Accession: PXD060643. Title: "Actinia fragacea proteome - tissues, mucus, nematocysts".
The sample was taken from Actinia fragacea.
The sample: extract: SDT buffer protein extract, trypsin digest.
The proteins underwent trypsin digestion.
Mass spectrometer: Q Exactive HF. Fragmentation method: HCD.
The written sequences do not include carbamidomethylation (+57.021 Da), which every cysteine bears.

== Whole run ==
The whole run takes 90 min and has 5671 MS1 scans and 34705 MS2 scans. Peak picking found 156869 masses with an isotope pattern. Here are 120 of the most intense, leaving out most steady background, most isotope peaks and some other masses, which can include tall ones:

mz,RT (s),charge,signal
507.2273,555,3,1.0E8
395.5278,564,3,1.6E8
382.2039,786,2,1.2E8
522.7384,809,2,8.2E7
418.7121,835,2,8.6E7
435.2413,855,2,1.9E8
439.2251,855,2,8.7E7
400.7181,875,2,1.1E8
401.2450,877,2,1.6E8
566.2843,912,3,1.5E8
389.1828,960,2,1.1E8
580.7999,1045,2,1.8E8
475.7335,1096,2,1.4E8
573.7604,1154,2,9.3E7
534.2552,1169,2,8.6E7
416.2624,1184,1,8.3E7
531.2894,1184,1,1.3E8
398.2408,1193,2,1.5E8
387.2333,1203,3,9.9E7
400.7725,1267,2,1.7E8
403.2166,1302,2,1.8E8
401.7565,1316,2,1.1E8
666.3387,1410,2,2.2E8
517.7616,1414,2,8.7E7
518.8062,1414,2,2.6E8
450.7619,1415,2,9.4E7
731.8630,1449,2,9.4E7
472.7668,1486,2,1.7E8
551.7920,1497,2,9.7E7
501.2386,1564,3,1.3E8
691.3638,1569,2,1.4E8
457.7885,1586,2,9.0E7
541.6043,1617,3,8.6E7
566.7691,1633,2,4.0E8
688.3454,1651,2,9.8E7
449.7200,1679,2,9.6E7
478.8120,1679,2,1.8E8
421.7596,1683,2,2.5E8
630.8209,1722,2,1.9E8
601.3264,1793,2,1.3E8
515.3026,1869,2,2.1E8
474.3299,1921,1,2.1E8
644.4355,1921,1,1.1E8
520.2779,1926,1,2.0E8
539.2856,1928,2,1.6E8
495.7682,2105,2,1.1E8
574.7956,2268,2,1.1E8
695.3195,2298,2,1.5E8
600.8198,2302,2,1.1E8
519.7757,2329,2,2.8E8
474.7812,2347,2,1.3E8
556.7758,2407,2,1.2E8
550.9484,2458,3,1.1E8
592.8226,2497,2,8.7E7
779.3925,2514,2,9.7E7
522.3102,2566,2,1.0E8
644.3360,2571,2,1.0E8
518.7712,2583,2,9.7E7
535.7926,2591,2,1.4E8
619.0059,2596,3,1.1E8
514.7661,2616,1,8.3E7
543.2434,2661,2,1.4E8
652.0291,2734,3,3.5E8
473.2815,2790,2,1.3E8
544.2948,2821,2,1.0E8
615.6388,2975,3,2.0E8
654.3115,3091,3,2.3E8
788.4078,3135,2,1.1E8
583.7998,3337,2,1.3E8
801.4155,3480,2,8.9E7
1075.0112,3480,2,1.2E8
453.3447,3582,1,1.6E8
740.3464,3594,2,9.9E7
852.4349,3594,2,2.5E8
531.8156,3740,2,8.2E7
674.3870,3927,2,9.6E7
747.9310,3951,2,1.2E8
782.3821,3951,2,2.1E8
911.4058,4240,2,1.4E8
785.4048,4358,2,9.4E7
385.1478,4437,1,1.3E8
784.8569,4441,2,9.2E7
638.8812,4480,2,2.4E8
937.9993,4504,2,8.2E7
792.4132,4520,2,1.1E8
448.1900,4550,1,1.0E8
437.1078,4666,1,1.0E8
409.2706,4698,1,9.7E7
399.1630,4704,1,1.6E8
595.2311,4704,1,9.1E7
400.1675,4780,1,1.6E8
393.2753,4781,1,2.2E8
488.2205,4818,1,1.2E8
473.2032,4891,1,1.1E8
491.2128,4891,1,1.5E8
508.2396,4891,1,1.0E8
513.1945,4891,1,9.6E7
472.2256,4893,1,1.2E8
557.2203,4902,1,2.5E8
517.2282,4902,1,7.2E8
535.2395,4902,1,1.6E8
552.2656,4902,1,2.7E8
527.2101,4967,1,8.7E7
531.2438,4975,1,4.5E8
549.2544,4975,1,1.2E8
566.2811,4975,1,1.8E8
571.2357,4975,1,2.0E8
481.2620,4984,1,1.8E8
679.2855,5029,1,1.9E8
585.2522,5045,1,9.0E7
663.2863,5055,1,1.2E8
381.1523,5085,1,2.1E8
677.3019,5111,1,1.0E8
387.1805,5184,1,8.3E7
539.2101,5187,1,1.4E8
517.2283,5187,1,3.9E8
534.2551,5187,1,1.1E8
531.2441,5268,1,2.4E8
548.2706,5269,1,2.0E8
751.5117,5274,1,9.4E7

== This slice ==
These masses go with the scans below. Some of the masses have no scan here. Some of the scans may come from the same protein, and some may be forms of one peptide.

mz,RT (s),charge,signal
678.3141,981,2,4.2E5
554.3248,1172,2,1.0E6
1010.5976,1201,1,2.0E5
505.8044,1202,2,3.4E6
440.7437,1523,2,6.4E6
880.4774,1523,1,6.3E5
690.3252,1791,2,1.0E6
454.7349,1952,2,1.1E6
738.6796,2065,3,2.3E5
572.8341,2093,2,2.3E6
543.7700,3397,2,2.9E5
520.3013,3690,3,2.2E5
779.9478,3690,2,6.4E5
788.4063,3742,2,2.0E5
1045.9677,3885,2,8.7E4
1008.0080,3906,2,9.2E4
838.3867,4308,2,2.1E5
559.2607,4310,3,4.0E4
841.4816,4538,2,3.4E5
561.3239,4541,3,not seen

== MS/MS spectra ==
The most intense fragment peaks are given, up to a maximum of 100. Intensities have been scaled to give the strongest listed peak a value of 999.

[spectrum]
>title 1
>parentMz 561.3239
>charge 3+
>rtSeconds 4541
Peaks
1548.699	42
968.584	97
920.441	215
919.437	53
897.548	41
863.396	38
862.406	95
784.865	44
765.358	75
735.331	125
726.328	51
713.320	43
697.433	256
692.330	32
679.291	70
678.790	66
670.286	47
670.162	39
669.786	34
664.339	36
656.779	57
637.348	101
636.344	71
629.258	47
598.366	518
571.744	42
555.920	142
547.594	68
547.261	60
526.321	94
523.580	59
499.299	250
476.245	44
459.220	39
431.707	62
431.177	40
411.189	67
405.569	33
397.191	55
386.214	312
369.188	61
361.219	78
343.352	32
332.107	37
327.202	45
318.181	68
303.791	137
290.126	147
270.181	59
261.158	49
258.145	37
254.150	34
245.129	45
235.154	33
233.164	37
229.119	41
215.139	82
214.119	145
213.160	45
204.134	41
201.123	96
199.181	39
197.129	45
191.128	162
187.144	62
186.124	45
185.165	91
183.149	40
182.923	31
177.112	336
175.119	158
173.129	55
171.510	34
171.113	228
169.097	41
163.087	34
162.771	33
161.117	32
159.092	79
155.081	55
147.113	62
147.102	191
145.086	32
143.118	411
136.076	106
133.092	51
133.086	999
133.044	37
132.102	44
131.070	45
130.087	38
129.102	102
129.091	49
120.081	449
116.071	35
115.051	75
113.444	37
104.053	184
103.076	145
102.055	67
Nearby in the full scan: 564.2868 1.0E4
Rank 1: GIVDDTIASLVVLPNR
Estimated probability: 0.99
Assignments: y5 at 598.366, a2 at 143.118, y3 at 386.214, y6 at 697.433, y4 at 499.299, b2 at 171.113, y1 at 175.119, y9 at 968.584, y3-NH3 at 369.188, b3 at 270.181, y8 at 897.548, internal VDDT at 431.177, internal DDT at 332.107, y2²⁺ at 145.086

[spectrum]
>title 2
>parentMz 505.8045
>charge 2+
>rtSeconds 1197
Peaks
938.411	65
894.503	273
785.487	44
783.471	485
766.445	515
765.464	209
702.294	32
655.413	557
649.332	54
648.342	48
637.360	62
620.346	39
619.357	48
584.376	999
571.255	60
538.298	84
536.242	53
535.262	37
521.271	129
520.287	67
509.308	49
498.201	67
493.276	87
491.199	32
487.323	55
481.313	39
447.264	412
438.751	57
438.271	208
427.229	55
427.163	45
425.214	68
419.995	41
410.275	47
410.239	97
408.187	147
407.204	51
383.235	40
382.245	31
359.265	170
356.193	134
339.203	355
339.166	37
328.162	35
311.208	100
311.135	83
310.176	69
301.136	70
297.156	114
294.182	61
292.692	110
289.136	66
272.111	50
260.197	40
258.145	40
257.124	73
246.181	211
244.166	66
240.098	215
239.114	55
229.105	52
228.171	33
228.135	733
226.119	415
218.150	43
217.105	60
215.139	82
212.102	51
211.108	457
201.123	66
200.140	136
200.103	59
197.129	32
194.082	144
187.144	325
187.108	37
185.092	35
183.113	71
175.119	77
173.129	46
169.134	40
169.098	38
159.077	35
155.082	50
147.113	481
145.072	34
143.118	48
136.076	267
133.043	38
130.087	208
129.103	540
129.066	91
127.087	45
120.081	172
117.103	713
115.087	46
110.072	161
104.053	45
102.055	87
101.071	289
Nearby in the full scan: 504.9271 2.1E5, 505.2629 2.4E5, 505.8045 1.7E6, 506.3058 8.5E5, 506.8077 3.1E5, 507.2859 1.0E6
Rank 1: VQQAPQIVK
Estimated probability: 0.99
Assignments: y5 at 584.376, b2 at 228.135, y6 at 655.413, y1-H2O at 129.103, y7-NH3 at 766.445, y7 at 783.471, y1 at 147.113, b2-NH3 at 211.108, internal PQ at 226.119, internal PQI at 339.203, immonium Q at 101.071, y8-NH3 at 894.503, y2 at 246.181, y1-NH3 at 130.087, internal PQIV at 438.271, y3 at 359.265, a2 at 200.140, b3 at 356.193, internal QAP at 297.156, y5²⁺ at 292.692, internal APQI at 410.239, internal QQ at 257.124, internal QQAP at 425.214, y4²⁺ at 244.166, internal QA at 200.103, y4 at 487.323, b4 at 427.229, internal AP at 169.098, b3-NH3 at 339.166, internal QQA at 328.162, y2-H2O at 228.171

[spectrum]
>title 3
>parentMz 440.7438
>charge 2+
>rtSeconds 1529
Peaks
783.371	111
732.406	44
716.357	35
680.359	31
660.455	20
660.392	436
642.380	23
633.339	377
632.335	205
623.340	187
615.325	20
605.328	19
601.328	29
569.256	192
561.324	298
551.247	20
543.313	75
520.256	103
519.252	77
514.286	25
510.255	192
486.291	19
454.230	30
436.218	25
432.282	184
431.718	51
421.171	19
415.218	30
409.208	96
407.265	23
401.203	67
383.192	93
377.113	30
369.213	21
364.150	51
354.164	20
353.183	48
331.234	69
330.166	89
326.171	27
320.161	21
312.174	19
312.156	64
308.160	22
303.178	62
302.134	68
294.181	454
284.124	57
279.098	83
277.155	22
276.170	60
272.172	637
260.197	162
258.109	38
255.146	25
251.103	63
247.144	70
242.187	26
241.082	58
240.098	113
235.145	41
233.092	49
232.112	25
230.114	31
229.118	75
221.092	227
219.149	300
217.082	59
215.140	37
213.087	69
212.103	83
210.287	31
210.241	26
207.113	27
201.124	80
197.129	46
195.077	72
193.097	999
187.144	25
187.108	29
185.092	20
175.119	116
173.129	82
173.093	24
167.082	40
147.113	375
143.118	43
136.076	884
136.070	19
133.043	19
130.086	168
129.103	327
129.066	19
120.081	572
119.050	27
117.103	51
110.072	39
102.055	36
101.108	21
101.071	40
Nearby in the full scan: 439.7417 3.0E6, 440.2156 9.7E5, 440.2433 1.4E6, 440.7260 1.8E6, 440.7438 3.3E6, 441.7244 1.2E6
Rank 1: GYVETALK
Estimated probability: 0.99
Assignments: a2 at 193.097, immonium Y at 136.076, y6 at 660.392, y1 at 147.113, y1-H2O at 129.103, y5 at 561.324, b2 at 221.092, y4 at 432.282, y1-NH3 at 130.086, y2 at 260.197, internal VET at 330.166, y5-H2O at 543.313, y3 at 331.234, internal ETA at 302.134, internal VETA at 401.203, internal VET-H2O at 312.156, internal ETA-H2O at 284.124, immonium E at 102.055, b7-H2O at 716.357, internal ETAL at 415.218, y2-H2O at 242.187, y6-H2O at 642.380, immonium K at 101.108, b3 at 320.161

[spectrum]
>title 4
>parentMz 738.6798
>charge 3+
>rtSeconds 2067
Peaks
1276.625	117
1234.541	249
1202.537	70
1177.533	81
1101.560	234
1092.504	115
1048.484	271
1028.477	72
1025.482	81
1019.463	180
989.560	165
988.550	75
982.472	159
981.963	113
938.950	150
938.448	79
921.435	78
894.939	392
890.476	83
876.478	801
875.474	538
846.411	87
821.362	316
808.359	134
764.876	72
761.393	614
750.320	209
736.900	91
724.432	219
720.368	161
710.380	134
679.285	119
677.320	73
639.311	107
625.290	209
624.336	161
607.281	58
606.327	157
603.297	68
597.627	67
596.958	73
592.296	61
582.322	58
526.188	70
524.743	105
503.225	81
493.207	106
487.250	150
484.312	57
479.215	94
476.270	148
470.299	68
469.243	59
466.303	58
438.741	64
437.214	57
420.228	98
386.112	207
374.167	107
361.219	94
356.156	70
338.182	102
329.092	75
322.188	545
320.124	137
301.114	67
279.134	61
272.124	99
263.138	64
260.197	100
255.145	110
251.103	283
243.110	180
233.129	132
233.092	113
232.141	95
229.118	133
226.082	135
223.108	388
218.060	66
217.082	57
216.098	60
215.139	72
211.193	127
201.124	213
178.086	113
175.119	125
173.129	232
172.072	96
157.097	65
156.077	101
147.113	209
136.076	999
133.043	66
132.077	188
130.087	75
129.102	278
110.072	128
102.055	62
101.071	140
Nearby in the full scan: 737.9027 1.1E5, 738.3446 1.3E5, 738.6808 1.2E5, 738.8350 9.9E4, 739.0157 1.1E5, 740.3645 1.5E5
Rank 1: YSSSPYNQNAPKDPQVDFR with an M+1 precursor
Estimated probability: 0.99
Assignments: immonium Y at 136.076, y6 at 761.393, y2 at 322.188, y15²⁺ at 894.939, a2 at 223.108, b2 at 251.103, y9 at 1101.560, y17²⁺ iso1 at 982.472, y16²⁺ iso1 at 938.950, immonium Q at 101.071, b3-H2O at 320.124, y1 at 175.119, y17²⁺ at 981.963, b2-H2O at 233.092, internal SSP at 272.124, y14²⁺ at 846.411, internal PYNQ at 503.225, y18²⁺ at 1025.482, y16²⁺ at 938.448, y13²⁺ at 764.876, internal KDPQ at 469.243, y3 at 437.214

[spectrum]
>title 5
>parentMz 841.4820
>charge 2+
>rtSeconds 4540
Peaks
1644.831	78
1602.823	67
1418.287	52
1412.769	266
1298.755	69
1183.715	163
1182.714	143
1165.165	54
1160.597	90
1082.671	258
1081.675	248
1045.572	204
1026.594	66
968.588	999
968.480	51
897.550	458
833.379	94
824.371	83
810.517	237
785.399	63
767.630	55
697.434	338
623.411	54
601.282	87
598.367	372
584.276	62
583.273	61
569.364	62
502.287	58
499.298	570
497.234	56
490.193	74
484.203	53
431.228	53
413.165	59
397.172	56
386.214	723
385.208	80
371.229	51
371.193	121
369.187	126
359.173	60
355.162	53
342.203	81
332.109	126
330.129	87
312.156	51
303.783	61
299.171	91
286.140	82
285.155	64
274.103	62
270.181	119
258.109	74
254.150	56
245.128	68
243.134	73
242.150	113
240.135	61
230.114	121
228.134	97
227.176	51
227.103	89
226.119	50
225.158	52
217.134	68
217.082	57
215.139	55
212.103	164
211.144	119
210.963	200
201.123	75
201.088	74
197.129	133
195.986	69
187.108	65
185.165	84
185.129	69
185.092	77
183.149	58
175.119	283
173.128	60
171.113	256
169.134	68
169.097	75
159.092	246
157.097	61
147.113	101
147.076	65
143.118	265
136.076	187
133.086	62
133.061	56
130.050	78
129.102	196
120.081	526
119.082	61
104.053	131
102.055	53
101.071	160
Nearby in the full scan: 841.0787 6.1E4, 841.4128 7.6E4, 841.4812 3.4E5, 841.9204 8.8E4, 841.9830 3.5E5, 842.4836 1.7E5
The same neutral mass as scan 1, in a different charge state and at about the same time. The peaks in common include that scan's b3, y1, y3, y4, y5, y6, y8 and y9.
Rank 1: GIVDDTIASLVVLPNR
Estimated probability: 0.99
Assignments: y9 at 968.588, y3 at 386.214, y4 at 499.298, y8 at 897.550, y5 at 598.367, y6 at 697.434, y1 at 175.119, y13 at 1412.769, a2 at 143.118, y10 iso1 at 1082.671, b2 at 171.113, y10 at 1081.675, y7 at 810.517, internal PN at 212.103, y11 iso1 at 1183.715, y11 at 1182.714, internal TI-H2O at 197.129, y3-NH3 at 369.187, internal DDT at 332.109, internal LP at 211.144, b3 at 270.181, internal VDD at 330.129, b6 at 601.282, b4 at 385.208, internal SL at 201.123, internal IA at 185.129, b8 at 785.399, b6-H2O at 583.273, internal SL-CO at 173.128, internal LP-CO at 183.149, internal DT at 217.082, internal TI at 215.139, internal ASLV at 371.229

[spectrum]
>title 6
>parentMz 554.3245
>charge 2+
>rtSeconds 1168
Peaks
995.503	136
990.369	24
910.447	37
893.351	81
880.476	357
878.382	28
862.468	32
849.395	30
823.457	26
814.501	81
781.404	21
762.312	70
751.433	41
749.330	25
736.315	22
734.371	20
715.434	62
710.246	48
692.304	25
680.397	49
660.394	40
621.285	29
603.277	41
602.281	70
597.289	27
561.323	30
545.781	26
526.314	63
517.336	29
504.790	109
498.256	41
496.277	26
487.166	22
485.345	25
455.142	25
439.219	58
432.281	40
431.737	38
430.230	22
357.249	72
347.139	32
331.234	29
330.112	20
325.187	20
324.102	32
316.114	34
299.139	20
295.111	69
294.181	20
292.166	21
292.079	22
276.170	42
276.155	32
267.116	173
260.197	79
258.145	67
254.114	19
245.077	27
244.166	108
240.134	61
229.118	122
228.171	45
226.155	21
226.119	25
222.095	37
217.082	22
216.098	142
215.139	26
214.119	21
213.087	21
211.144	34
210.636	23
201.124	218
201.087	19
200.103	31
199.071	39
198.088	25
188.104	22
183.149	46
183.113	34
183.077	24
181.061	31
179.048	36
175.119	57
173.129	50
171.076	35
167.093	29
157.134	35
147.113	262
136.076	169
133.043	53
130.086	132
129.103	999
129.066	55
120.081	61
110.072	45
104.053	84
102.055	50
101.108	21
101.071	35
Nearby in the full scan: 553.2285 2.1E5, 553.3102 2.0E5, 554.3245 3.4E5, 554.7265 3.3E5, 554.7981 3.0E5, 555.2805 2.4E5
Against scan 3, this peptide measures about 227.16 Da heavier. Recurring here: scan 3's y1, y2, y3, y4, y5 and y6.
Rank 1: VKGYVETALK
Estimated probability: 0.99
Assignments: y1-H2O at 129.103, y8 at 880.476, y1 at 147.113, immonium Y at 136.076, y1-NH3 at 130.086, y9²⁺ at 504.790, y2 at 260.197, immonium E at 102.055, b2 at 228.171, y6 at 660.394, y4 at 432.281, y8-H2O²⁺ at 431.737, b2-NH3 at 211.144, y8-H2O at 862.468, y5 at 561.323, y3 at 331.234, y7 at 823.457, y9-NH3²⁺ at 496.277, immonium K at 101.108

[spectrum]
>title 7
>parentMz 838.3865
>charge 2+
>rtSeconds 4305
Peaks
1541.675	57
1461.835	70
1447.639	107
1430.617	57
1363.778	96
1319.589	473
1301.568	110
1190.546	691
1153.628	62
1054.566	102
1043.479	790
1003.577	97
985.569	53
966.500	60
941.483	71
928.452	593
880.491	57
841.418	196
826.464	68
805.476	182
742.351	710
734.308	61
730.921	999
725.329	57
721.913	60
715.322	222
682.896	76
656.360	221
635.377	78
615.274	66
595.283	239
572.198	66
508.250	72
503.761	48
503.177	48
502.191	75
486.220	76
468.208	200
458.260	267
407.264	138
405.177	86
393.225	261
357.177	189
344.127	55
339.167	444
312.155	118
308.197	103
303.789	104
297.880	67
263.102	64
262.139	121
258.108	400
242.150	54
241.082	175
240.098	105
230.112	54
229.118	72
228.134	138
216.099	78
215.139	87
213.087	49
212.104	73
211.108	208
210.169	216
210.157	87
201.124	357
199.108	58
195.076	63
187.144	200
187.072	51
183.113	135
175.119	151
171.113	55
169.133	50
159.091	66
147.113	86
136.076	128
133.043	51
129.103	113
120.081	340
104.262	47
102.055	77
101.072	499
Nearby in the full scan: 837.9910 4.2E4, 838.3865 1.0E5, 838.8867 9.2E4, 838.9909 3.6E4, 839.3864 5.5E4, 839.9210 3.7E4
Rank 1: EVQEFDSVFSDFAR
Estimated probability: 0.99
Assignments: y9 at 1043.479, y6 at 742.351, y10 at 1190.546, y8 at 928.452, immonium Q at 101.072, y11 at 1319.589, b3-H2O at 339.167, internal QE at 258.108, a2 at 201.124, immonium F at 120.081, y3 at 393.225, y5 at 595.283, y12-H2O²⁺ at 715.322, b2-H2O at 211.108, b4-H2O at 468.208, y7 at 841.418, b3 at 357.177, y1 at 175.119, internal VQ at 228.134, y12 at 1447.639, internal QE-H2O at 240.098, internal QEF at 405.177, a1 at 102.055, b4 at 486.220, b2 at 229.118, y4 at 508.250, b5-H2O at 615.274, internal FD at 263.102, b12 at 1430.617, y6-NH3 at 725.329, internal QE-CO at 230.112

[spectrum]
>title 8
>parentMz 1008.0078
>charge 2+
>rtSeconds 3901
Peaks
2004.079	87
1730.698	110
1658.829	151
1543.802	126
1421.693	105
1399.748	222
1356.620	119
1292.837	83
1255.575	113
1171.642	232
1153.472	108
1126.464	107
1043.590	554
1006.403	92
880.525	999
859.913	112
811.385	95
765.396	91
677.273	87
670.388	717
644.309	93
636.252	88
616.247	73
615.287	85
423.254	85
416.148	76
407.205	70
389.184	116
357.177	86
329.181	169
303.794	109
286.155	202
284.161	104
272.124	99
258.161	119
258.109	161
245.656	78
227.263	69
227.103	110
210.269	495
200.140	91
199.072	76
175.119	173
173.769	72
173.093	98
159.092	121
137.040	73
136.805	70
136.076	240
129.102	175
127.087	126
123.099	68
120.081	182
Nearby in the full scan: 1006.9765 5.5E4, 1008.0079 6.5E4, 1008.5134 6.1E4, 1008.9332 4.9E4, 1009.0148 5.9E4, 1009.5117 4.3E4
Rank 1: AEGVDGSDLQYPIPEGVLR
Estimated probability: 0.99
Assignments: y8 at 880.525, y6 at 670.388, y9 at 1043.590, immonium Y at 136.076, y10 at 1171.642, y12 at 1399.748, y1 at 175.119, a4 at 329.181, b3 at 258.109, y15 at 1658.829, y14 at 1543.802, internal QYP at 389.184, internal PE at 227.103, internal GVD at 272.124, a2 at 173.093, b4 at 357.177, b7 at 616.247

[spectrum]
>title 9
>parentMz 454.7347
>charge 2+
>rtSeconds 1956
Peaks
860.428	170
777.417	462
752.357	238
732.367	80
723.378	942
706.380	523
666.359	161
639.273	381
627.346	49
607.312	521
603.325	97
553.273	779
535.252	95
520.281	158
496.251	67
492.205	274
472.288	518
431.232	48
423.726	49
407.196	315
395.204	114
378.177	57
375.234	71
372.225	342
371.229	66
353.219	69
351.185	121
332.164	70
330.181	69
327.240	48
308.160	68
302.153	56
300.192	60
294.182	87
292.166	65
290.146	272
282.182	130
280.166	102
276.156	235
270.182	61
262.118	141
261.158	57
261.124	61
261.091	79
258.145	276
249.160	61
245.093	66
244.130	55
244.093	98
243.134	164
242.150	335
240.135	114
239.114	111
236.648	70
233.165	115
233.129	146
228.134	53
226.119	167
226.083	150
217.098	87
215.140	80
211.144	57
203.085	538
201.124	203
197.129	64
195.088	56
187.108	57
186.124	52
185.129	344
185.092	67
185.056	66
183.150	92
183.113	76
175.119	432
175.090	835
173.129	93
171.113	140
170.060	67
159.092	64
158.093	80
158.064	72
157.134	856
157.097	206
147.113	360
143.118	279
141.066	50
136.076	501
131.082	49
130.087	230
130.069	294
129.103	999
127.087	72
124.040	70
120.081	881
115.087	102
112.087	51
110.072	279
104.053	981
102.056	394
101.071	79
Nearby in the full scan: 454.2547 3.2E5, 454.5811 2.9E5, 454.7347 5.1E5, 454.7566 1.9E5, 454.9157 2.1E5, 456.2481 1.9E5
Rank 1: MAVSLMEK
Estimated probability: 0.99
Assignments: y1-H2O at 129.103, immonium M at 104.053, a2 at 175.090, b2 at 203.085, y6 at 706.380, y5 at 607.312, y7 at 777.417, immonium E at 102.056, y1 at 147.113, y3 at 407.196, y2-H2O at 258.145, y2 at 276.156, y1-NH3 at 130.087, y4 at 520.281, internal VSL-H2O at 282.182, internal SLM at 332.164, internal AVSL at 371.229, internal VSL at 300.192, b3 at 302.153, internal VSLM at 431.232

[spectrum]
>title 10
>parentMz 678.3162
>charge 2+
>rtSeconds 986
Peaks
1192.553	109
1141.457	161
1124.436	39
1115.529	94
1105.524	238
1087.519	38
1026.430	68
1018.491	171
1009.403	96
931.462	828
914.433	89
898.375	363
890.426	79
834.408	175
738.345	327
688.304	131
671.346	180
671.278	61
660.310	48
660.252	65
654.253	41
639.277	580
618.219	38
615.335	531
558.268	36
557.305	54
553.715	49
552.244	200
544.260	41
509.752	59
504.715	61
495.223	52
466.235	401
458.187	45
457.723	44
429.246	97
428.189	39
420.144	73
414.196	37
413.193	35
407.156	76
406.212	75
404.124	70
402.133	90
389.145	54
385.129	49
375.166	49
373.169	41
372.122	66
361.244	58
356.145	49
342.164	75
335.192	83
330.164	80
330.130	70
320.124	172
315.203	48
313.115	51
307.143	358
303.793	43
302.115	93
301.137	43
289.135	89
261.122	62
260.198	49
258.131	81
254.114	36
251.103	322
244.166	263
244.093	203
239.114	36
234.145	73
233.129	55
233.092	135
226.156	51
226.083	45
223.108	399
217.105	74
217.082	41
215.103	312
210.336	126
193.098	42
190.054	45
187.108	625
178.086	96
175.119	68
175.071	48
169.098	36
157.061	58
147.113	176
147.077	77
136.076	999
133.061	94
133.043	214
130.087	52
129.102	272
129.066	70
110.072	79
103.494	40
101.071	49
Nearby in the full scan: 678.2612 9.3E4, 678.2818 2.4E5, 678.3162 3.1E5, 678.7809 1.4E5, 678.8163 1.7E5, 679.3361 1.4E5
Rank 1: YSSSPYNQNAPK
Estimated probability: 0.99
Assignments: immonium Y at 136.076, y8 at 931.462, y8²⁺ at 466.235, a2 at 223.108, b2 at 251.103, y1-H2O at 129.102, y2 at 244.166, y10 at 1105.524, y6 at 671.346, y1 at 147.113, y7 at 834.408, b3-H2O at 320.124, y9 at 1018.491, b2-H2O at 233.092, internal PYNQNA at 688.304, y11 at 1192.553, y4 at 429.246, y8-NH3 at 914.433, b4-H2O at 407.156, y9²⁺ at 509.752, y5 at 557.305, y1-NH3 at 130.087, y2-H2O at 226.156, internal PYN at 375.166, immonium Q at 101.071, y3 at 315.203, y8-NH3²⁺ at 457.723, y10-H2O²⁺ at 544.260, internal NQNA at 428.189, y10-H2O at 1087.519

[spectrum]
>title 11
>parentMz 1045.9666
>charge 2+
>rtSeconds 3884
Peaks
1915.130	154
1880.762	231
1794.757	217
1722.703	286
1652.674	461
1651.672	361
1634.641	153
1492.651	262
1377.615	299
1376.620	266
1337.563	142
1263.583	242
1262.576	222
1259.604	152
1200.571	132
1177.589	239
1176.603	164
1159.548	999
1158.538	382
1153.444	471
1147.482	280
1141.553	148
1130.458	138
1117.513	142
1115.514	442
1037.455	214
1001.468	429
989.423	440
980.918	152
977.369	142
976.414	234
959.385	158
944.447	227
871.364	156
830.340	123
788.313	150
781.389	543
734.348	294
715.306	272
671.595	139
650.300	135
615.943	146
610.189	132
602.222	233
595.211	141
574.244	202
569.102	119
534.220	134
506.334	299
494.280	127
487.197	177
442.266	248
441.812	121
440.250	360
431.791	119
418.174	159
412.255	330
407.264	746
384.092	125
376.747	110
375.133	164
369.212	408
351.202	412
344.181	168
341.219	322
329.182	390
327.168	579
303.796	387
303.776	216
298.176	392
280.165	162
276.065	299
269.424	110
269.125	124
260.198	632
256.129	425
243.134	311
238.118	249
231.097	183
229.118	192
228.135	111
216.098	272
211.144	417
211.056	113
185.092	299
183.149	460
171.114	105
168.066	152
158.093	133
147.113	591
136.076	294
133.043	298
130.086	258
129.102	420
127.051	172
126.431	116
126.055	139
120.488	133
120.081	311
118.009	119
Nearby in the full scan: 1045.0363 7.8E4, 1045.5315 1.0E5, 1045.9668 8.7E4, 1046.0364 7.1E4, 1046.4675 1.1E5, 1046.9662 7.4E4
Rank 1: LPSAACDNFNGYCDVFLK
Estimated probability: 0.99
Assignments: y3 at 407.264, y2 at 260.198, y1 at 147.113, internal PSAA at 327.168, y6 at 781.389, y13 iso1 at 1652.674, a2 at 183.149, y9 at 1115.514, y17²⁺ at 989.423, y8 at 1001.468, internal PSA at 256.129, y1-H2O at 129.102, b2 at 211.144, b4-H2O at 351.202, b4 at 369.212, b3 at 298.176, y13 at 1651.672, b5 at 440.250, a5 at 412.255, a4 at 341.219, immonium F at 120.081, internal CD at 276.065, y11 iso1 at 1377.615, internal PS at 185.092, y4 at 506.334, immonium C(cam) at 133.043, immonium Y at 136.076, y14 at 1722.703, b11 at 1147.482, b7 at 715.306, y11 at 1376.620, y1-NH3 at 130.086, internal PSA-H2O at 238.118, y10 iso1 at 1263.583, b9 at 976.414, internal PSAACD at 602.222, y16 at 1880.762, y7 at 944.447, y10 at 1262.576, precursor-NH3²⁺ at 1037.455, internal PSAAC at 487.197, internal CDV at 375.133, b3-H2O at 280.165, b9-NH3 at 959.385, y13-NH3 at 1634.641, y17-NH3²⁺ at 980.918, b11-NH3 at 1130.458

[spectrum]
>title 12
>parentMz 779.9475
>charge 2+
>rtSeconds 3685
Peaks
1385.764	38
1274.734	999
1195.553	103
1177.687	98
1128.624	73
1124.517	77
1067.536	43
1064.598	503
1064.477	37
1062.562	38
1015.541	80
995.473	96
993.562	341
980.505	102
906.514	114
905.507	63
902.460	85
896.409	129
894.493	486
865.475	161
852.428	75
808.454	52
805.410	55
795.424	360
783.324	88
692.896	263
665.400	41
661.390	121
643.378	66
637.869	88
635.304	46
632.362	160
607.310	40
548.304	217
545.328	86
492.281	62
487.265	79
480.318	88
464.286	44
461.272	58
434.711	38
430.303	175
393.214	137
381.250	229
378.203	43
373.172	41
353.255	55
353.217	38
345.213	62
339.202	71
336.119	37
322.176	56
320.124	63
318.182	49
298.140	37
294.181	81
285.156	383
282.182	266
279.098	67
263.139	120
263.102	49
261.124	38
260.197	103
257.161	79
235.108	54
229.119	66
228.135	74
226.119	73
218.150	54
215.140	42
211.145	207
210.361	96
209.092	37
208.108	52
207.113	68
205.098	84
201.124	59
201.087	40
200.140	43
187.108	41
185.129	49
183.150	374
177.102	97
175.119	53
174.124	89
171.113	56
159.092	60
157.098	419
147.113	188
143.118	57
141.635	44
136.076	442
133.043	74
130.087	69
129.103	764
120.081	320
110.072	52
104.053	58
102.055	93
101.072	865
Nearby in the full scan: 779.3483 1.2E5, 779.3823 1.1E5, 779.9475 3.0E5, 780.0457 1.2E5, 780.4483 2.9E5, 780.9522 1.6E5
Rank 1: GVQPIAVVYSDGIIK
Estimated probability: 0.99
Assignments: y12 at 1274.734, immonium Q at 101.072, a2 at 129.103, y10 at 1064.598, y8 at 894.493, immonium Y at 136.076, b2 at 157.098, b3 at 285.156, internal PI-CO at 183.150, y7 at 795.424, y9 at 993.562, internal PIA at 282.182, y13-H2O²⁺ at 692.896, internal PIAV at 381.250, internal PI at 211.145, y1 at 147.113, y4 at 430.303, y6 at 632.362, internal VY at 263.139, y2 at 260.197, y11 at 1177.687, y12²⁺ at 637.869, internal PIAVV at 480.318, y5 at 545.328, a3 at 257.161, internal VQ at 228.135, internal QP at 226.119, internal QPI at 339.202, y1-NH3 at 130.087, internal PIAVVY at 643.378, internal AV-CO at 143.118, internal AV at 171.113, internal IA at 185.129, internal VQ-CO at 200.140, b7 at 665.400, internal SDGI at 373.172, y13-NH3 at 1385.764

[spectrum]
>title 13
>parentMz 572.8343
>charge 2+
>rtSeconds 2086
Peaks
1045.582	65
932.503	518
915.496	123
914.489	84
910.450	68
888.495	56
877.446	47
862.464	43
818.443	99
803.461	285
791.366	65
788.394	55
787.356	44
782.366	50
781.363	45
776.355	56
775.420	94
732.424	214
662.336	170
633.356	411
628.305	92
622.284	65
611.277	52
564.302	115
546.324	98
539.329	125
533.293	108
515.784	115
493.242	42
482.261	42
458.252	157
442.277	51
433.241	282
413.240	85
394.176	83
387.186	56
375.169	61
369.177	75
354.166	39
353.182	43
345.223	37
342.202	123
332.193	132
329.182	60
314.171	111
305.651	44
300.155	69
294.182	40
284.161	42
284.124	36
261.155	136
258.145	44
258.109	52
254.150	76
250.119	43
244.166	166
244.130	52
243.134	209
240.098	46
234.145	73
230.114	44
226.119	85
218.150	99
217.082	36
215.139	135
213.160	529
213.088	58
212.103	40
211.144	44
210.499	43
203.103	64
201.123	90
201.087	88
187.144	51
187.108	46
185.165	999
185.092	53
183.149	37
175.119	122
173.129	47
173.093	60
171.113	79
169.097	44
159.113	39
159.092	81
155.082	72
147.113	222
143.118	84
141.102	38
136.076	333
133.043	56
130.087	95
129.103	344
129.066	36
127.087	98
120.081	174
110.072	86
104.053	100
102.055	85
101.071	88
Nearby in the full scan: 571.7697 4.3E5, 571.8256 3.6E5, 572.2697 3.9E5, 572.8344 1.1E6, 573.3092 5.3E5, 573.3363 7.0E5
Rank 1: VLEAVSITANK
Estimated probability: 0.99
Assignments: a2 at 185.165, b2 at 213.160, y9 at 932.503, y6 at 633.356, y1-H2O at 129.103, y8 at 803.461, y4 at 433.241, y1 at 147.113, y7 at 732.424, internal LE at 243.134, y2 at 261.155, internal IT at 215.139, y3 at 332.193, b3 at 342.202, internal LEA at 314.171, y5 at 546.324, y1-NH3 at 130.087, internal SI at 201.123, internal EA at 201.087, b4 at 413.240, immonium E at 102.055, y9-H2O at 914.489, internal AV-CO at 143.118, internal AV at 171.113, internal TA-H2O at 155.082, internal EAV at 300.155, y10 at 1045.582, internal TA at 173.093, internal EAVS at 387.186, y2-NH3 at 244.130, internal IT-CO at 187.144, internal SI-CO at 173.129, internal VS at 187.108, internal AVS at 258.145, internal VS-H2O at 169.097, internal VS-CO at 159.113

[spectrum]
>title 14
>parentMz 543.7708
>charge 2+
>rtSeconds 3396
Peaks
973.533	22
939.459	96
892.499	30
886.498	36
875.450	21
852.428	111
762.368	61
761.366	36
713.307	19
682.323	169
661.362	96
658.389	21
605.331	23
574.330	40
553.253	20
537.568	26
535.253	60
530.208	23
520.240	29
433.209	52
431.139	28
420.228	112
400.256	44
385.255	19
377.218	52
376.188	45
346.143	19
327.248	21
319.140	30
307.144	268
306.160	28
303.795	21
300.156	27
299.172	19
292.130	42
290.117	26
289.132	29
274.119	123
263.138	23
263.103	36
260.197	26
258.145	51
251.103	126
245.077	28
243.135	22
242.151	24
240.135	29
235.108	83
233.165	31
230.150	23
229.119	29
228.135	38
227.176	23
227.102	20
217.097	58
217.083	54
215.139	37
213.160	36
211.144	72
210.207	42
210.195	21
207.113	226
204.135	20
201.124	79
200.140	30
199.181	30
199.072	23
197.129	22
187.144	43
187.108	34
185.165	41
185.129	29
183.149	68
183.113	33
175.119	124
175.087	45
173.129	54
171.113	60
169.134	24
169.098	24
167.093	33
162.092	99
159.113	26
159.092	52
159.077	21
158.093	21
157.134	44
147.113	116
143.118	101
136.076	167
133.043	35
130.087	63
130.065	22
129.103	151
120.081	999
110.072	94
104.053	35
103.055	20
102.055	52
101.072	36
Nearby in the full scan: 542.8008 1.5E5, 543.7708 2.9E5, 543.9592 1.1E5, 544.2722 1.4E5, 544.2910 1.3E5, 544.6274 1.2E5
Rank 1: FSGIFDICK
Estimated probability: 0.99
Assignments: immonium F at 120.081, y2 at 307.144, a2 at 207.113, y5 at 682.323, y1-H2O at 129.103, b3-H2O at 274.119, y1 at 147.113, y3 at 420.228, y7 at 852.428, internal GI-CO at 143.118, y8 at 939.459, b2 at 235.108, internal DI-CO at 201.124, y1-NH3 at 130.087, internal GI at 171.113, y4 at 535.253, b2-H2O at 217.097, internal GIFD at 433.209, internal SGI at 258.145, internal IFD at 376.188, b3 at 292.130, internal FD at 263.103, immonium C(cam) at 133.043, y2-H2O at 289.132, internal SGI-H2O at 240.135, internal DI at 229.119, y2-NH3 at 290.117

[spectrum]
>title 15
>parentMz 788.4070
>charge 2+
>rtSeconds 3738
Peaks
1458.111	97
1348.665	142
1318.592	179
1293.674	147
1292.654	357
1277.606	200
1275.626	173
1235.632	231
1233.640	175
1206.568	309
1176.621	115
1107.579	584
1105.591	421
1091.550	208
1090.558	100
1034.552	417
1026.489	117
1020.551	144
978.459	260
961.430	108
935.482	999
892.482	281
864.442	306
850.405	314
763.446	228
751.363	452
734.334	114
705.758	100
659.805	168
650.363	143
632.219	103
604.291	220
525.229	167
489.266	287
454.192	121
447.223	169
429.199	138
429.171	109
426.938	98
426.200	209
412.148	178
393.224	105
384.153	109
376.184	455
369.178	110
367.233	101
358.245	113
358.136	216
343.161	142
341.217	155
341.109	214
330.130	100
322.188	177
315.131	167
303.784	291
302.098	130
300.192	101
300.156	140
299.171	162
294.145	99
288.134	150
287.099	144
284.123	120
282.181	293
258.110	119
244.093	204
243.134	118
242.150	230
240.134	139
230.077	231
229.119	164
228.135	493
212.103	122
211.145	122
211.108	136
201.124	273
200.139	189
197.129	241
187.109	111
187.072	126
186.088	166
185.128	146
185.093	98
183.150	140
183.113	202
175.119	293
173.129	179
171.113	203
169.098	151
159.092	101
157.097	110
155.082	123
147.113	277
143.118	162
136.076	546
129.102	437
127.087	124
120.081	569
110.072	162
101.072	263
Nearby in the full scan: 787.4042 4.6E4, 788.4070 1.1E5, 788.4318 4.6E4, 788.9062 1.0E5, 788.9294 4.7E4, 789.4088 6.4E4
Rank 1: LNDGAAVAIFDINDK
Estimated probability: 0.99
Assignments: y8 at 935.482, immonium F at 120.081, b2 at 228.135, y3 at 376.184, y6 at 751.363, y1-H2O at 129.102, y10 at 1105.591, y9 at 1034.552, y7 at 864.442, y4 at 489.266, y1 at 147.113, internal AAV at 242.150, y5 at 604.291, internal NDGA at 358.136, internal DGA at 244.093, a2 at 200.139, y12 at 1233.640, internal AIFD at 447.223, internal DGAA at 315.131, b6-NH3 at 525.229, internal GAAV at 299.171, internal NDG at 287.099, y13 at 1348.665, b3 at 343.161, b2-NH3 at 211.108, b5-NH3 at 454.192, y11 at 1176.621, y6-NH3 at 734.334

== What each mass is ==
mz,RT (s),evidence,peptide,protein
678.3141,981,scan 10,YSSSPYNQNAPK,Amine oxidase (A0A6P8JAX2)
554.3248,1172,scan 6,VKGYVETALK,Tetraspanin (A0A6P8IM04)
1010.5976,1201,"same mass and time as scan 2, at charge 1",VQQAPQIVK,Myb-like protein X (A0A6P8HNM3)
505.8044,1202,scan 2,VQQAPQIVK,Myb-like protein X (A0A6P8HNM3)
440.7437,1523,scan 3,GYVETALK,Tetraspanin (A0A6P8IM04)
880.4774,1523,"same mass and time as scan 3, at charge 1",GYVETALK,Tetraspanin (A0A6P8IM04)
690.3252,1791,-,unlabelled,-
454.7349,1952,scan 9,MAVSLMEK,Serine hydroxymethyltransferase (A0A6P8HUZ8)
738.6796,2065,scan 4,YSSSPYNQNAPKDPQVDFR with an M+1 precursor,Amine oxidase (A0A6P8JAX2)
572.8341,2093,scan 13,VLEAVSITANK,Serine hydroxymethyltransferase (A0A6P8HUZ8)
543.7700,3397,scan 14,FSGIFDICK,Myb-like protein X (A0A6P8HNM3)
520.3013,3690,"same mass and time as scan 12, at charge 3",GVQPIAVVYSDGIIK,Ferric-chelate reductase 1 (A0A6P8HD28)
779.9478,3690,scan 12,GVQPIAVVYSDGIIK,Ferric-chelate reductase 1 (A0A6P8HD28)
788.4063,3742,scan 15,LNDGAAVAIFDINDK,Uncharacterized protein LOC116291665 (A0A6P8HQ10)
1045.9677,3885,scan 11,LPSAACDNFNGYCDVFLK,ADAM10 endopeptidase (A0A6P8J5X0)
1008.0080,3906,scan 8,AEGVDGSDLQYPIPEGVLR,Extended synaptotagmin-2-like (A0A6P8IFY4)
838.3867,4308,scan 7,EVQEFDSVFSDFAR,Myb-like protein X (A0A6P8HNM3)
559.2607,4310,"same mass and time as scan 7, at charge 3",EVQEFDSVFSDFAR,Myb-like protein X (A0A6P8HNM3)
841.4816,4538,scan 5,GIVDDTIASLVVLPNR,Extended synaptotagmin-2-like (A0A6P8IFY4)
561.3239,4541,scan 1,GIVDDTIASLVVLPNR,Extended synaptotagmin-2-like (A0A6P8IFY4)

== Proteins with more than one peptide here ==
- Scans 1, 5 and 8: 2 peptides of Extended synaptotagmin-2-like (LOC116300826, A0A6P8IFY4, Actinia tenebrosa). These scans cover residues 1036-1051 and 1057-1075 of its 1528 residues.
- Scans 2, 7 and 14: 3 peptides of Myb-like protein X (LOC116293919, A0A6P8HNM3, Actinia tenebrosa). These scans cover residues 49-62, 185-193 and 489-497 of its 577 residues.
- Scans 3 and 6: 2 peptides of Tetraspanin (LOC116302478, A0A6P8IM04, Actinia tenebrosa). These scans cover residues 110-119 of its 228 residues.
- Scans 4 and 10: 2 peptides of Amine oxidase (LOC116308554, A0A6P8JAX2, Actinia tenebrosa). These scans cover residues 300-318 of its 419 residues.
- Scans 9 and 13: 2 peptides of Serine hydroxymethyltransferase (LOC116295461, A0A6P8HUZ8, Actinia tenebrosa). These scans cover residues 351-358 and 389-399 of its 495 residues.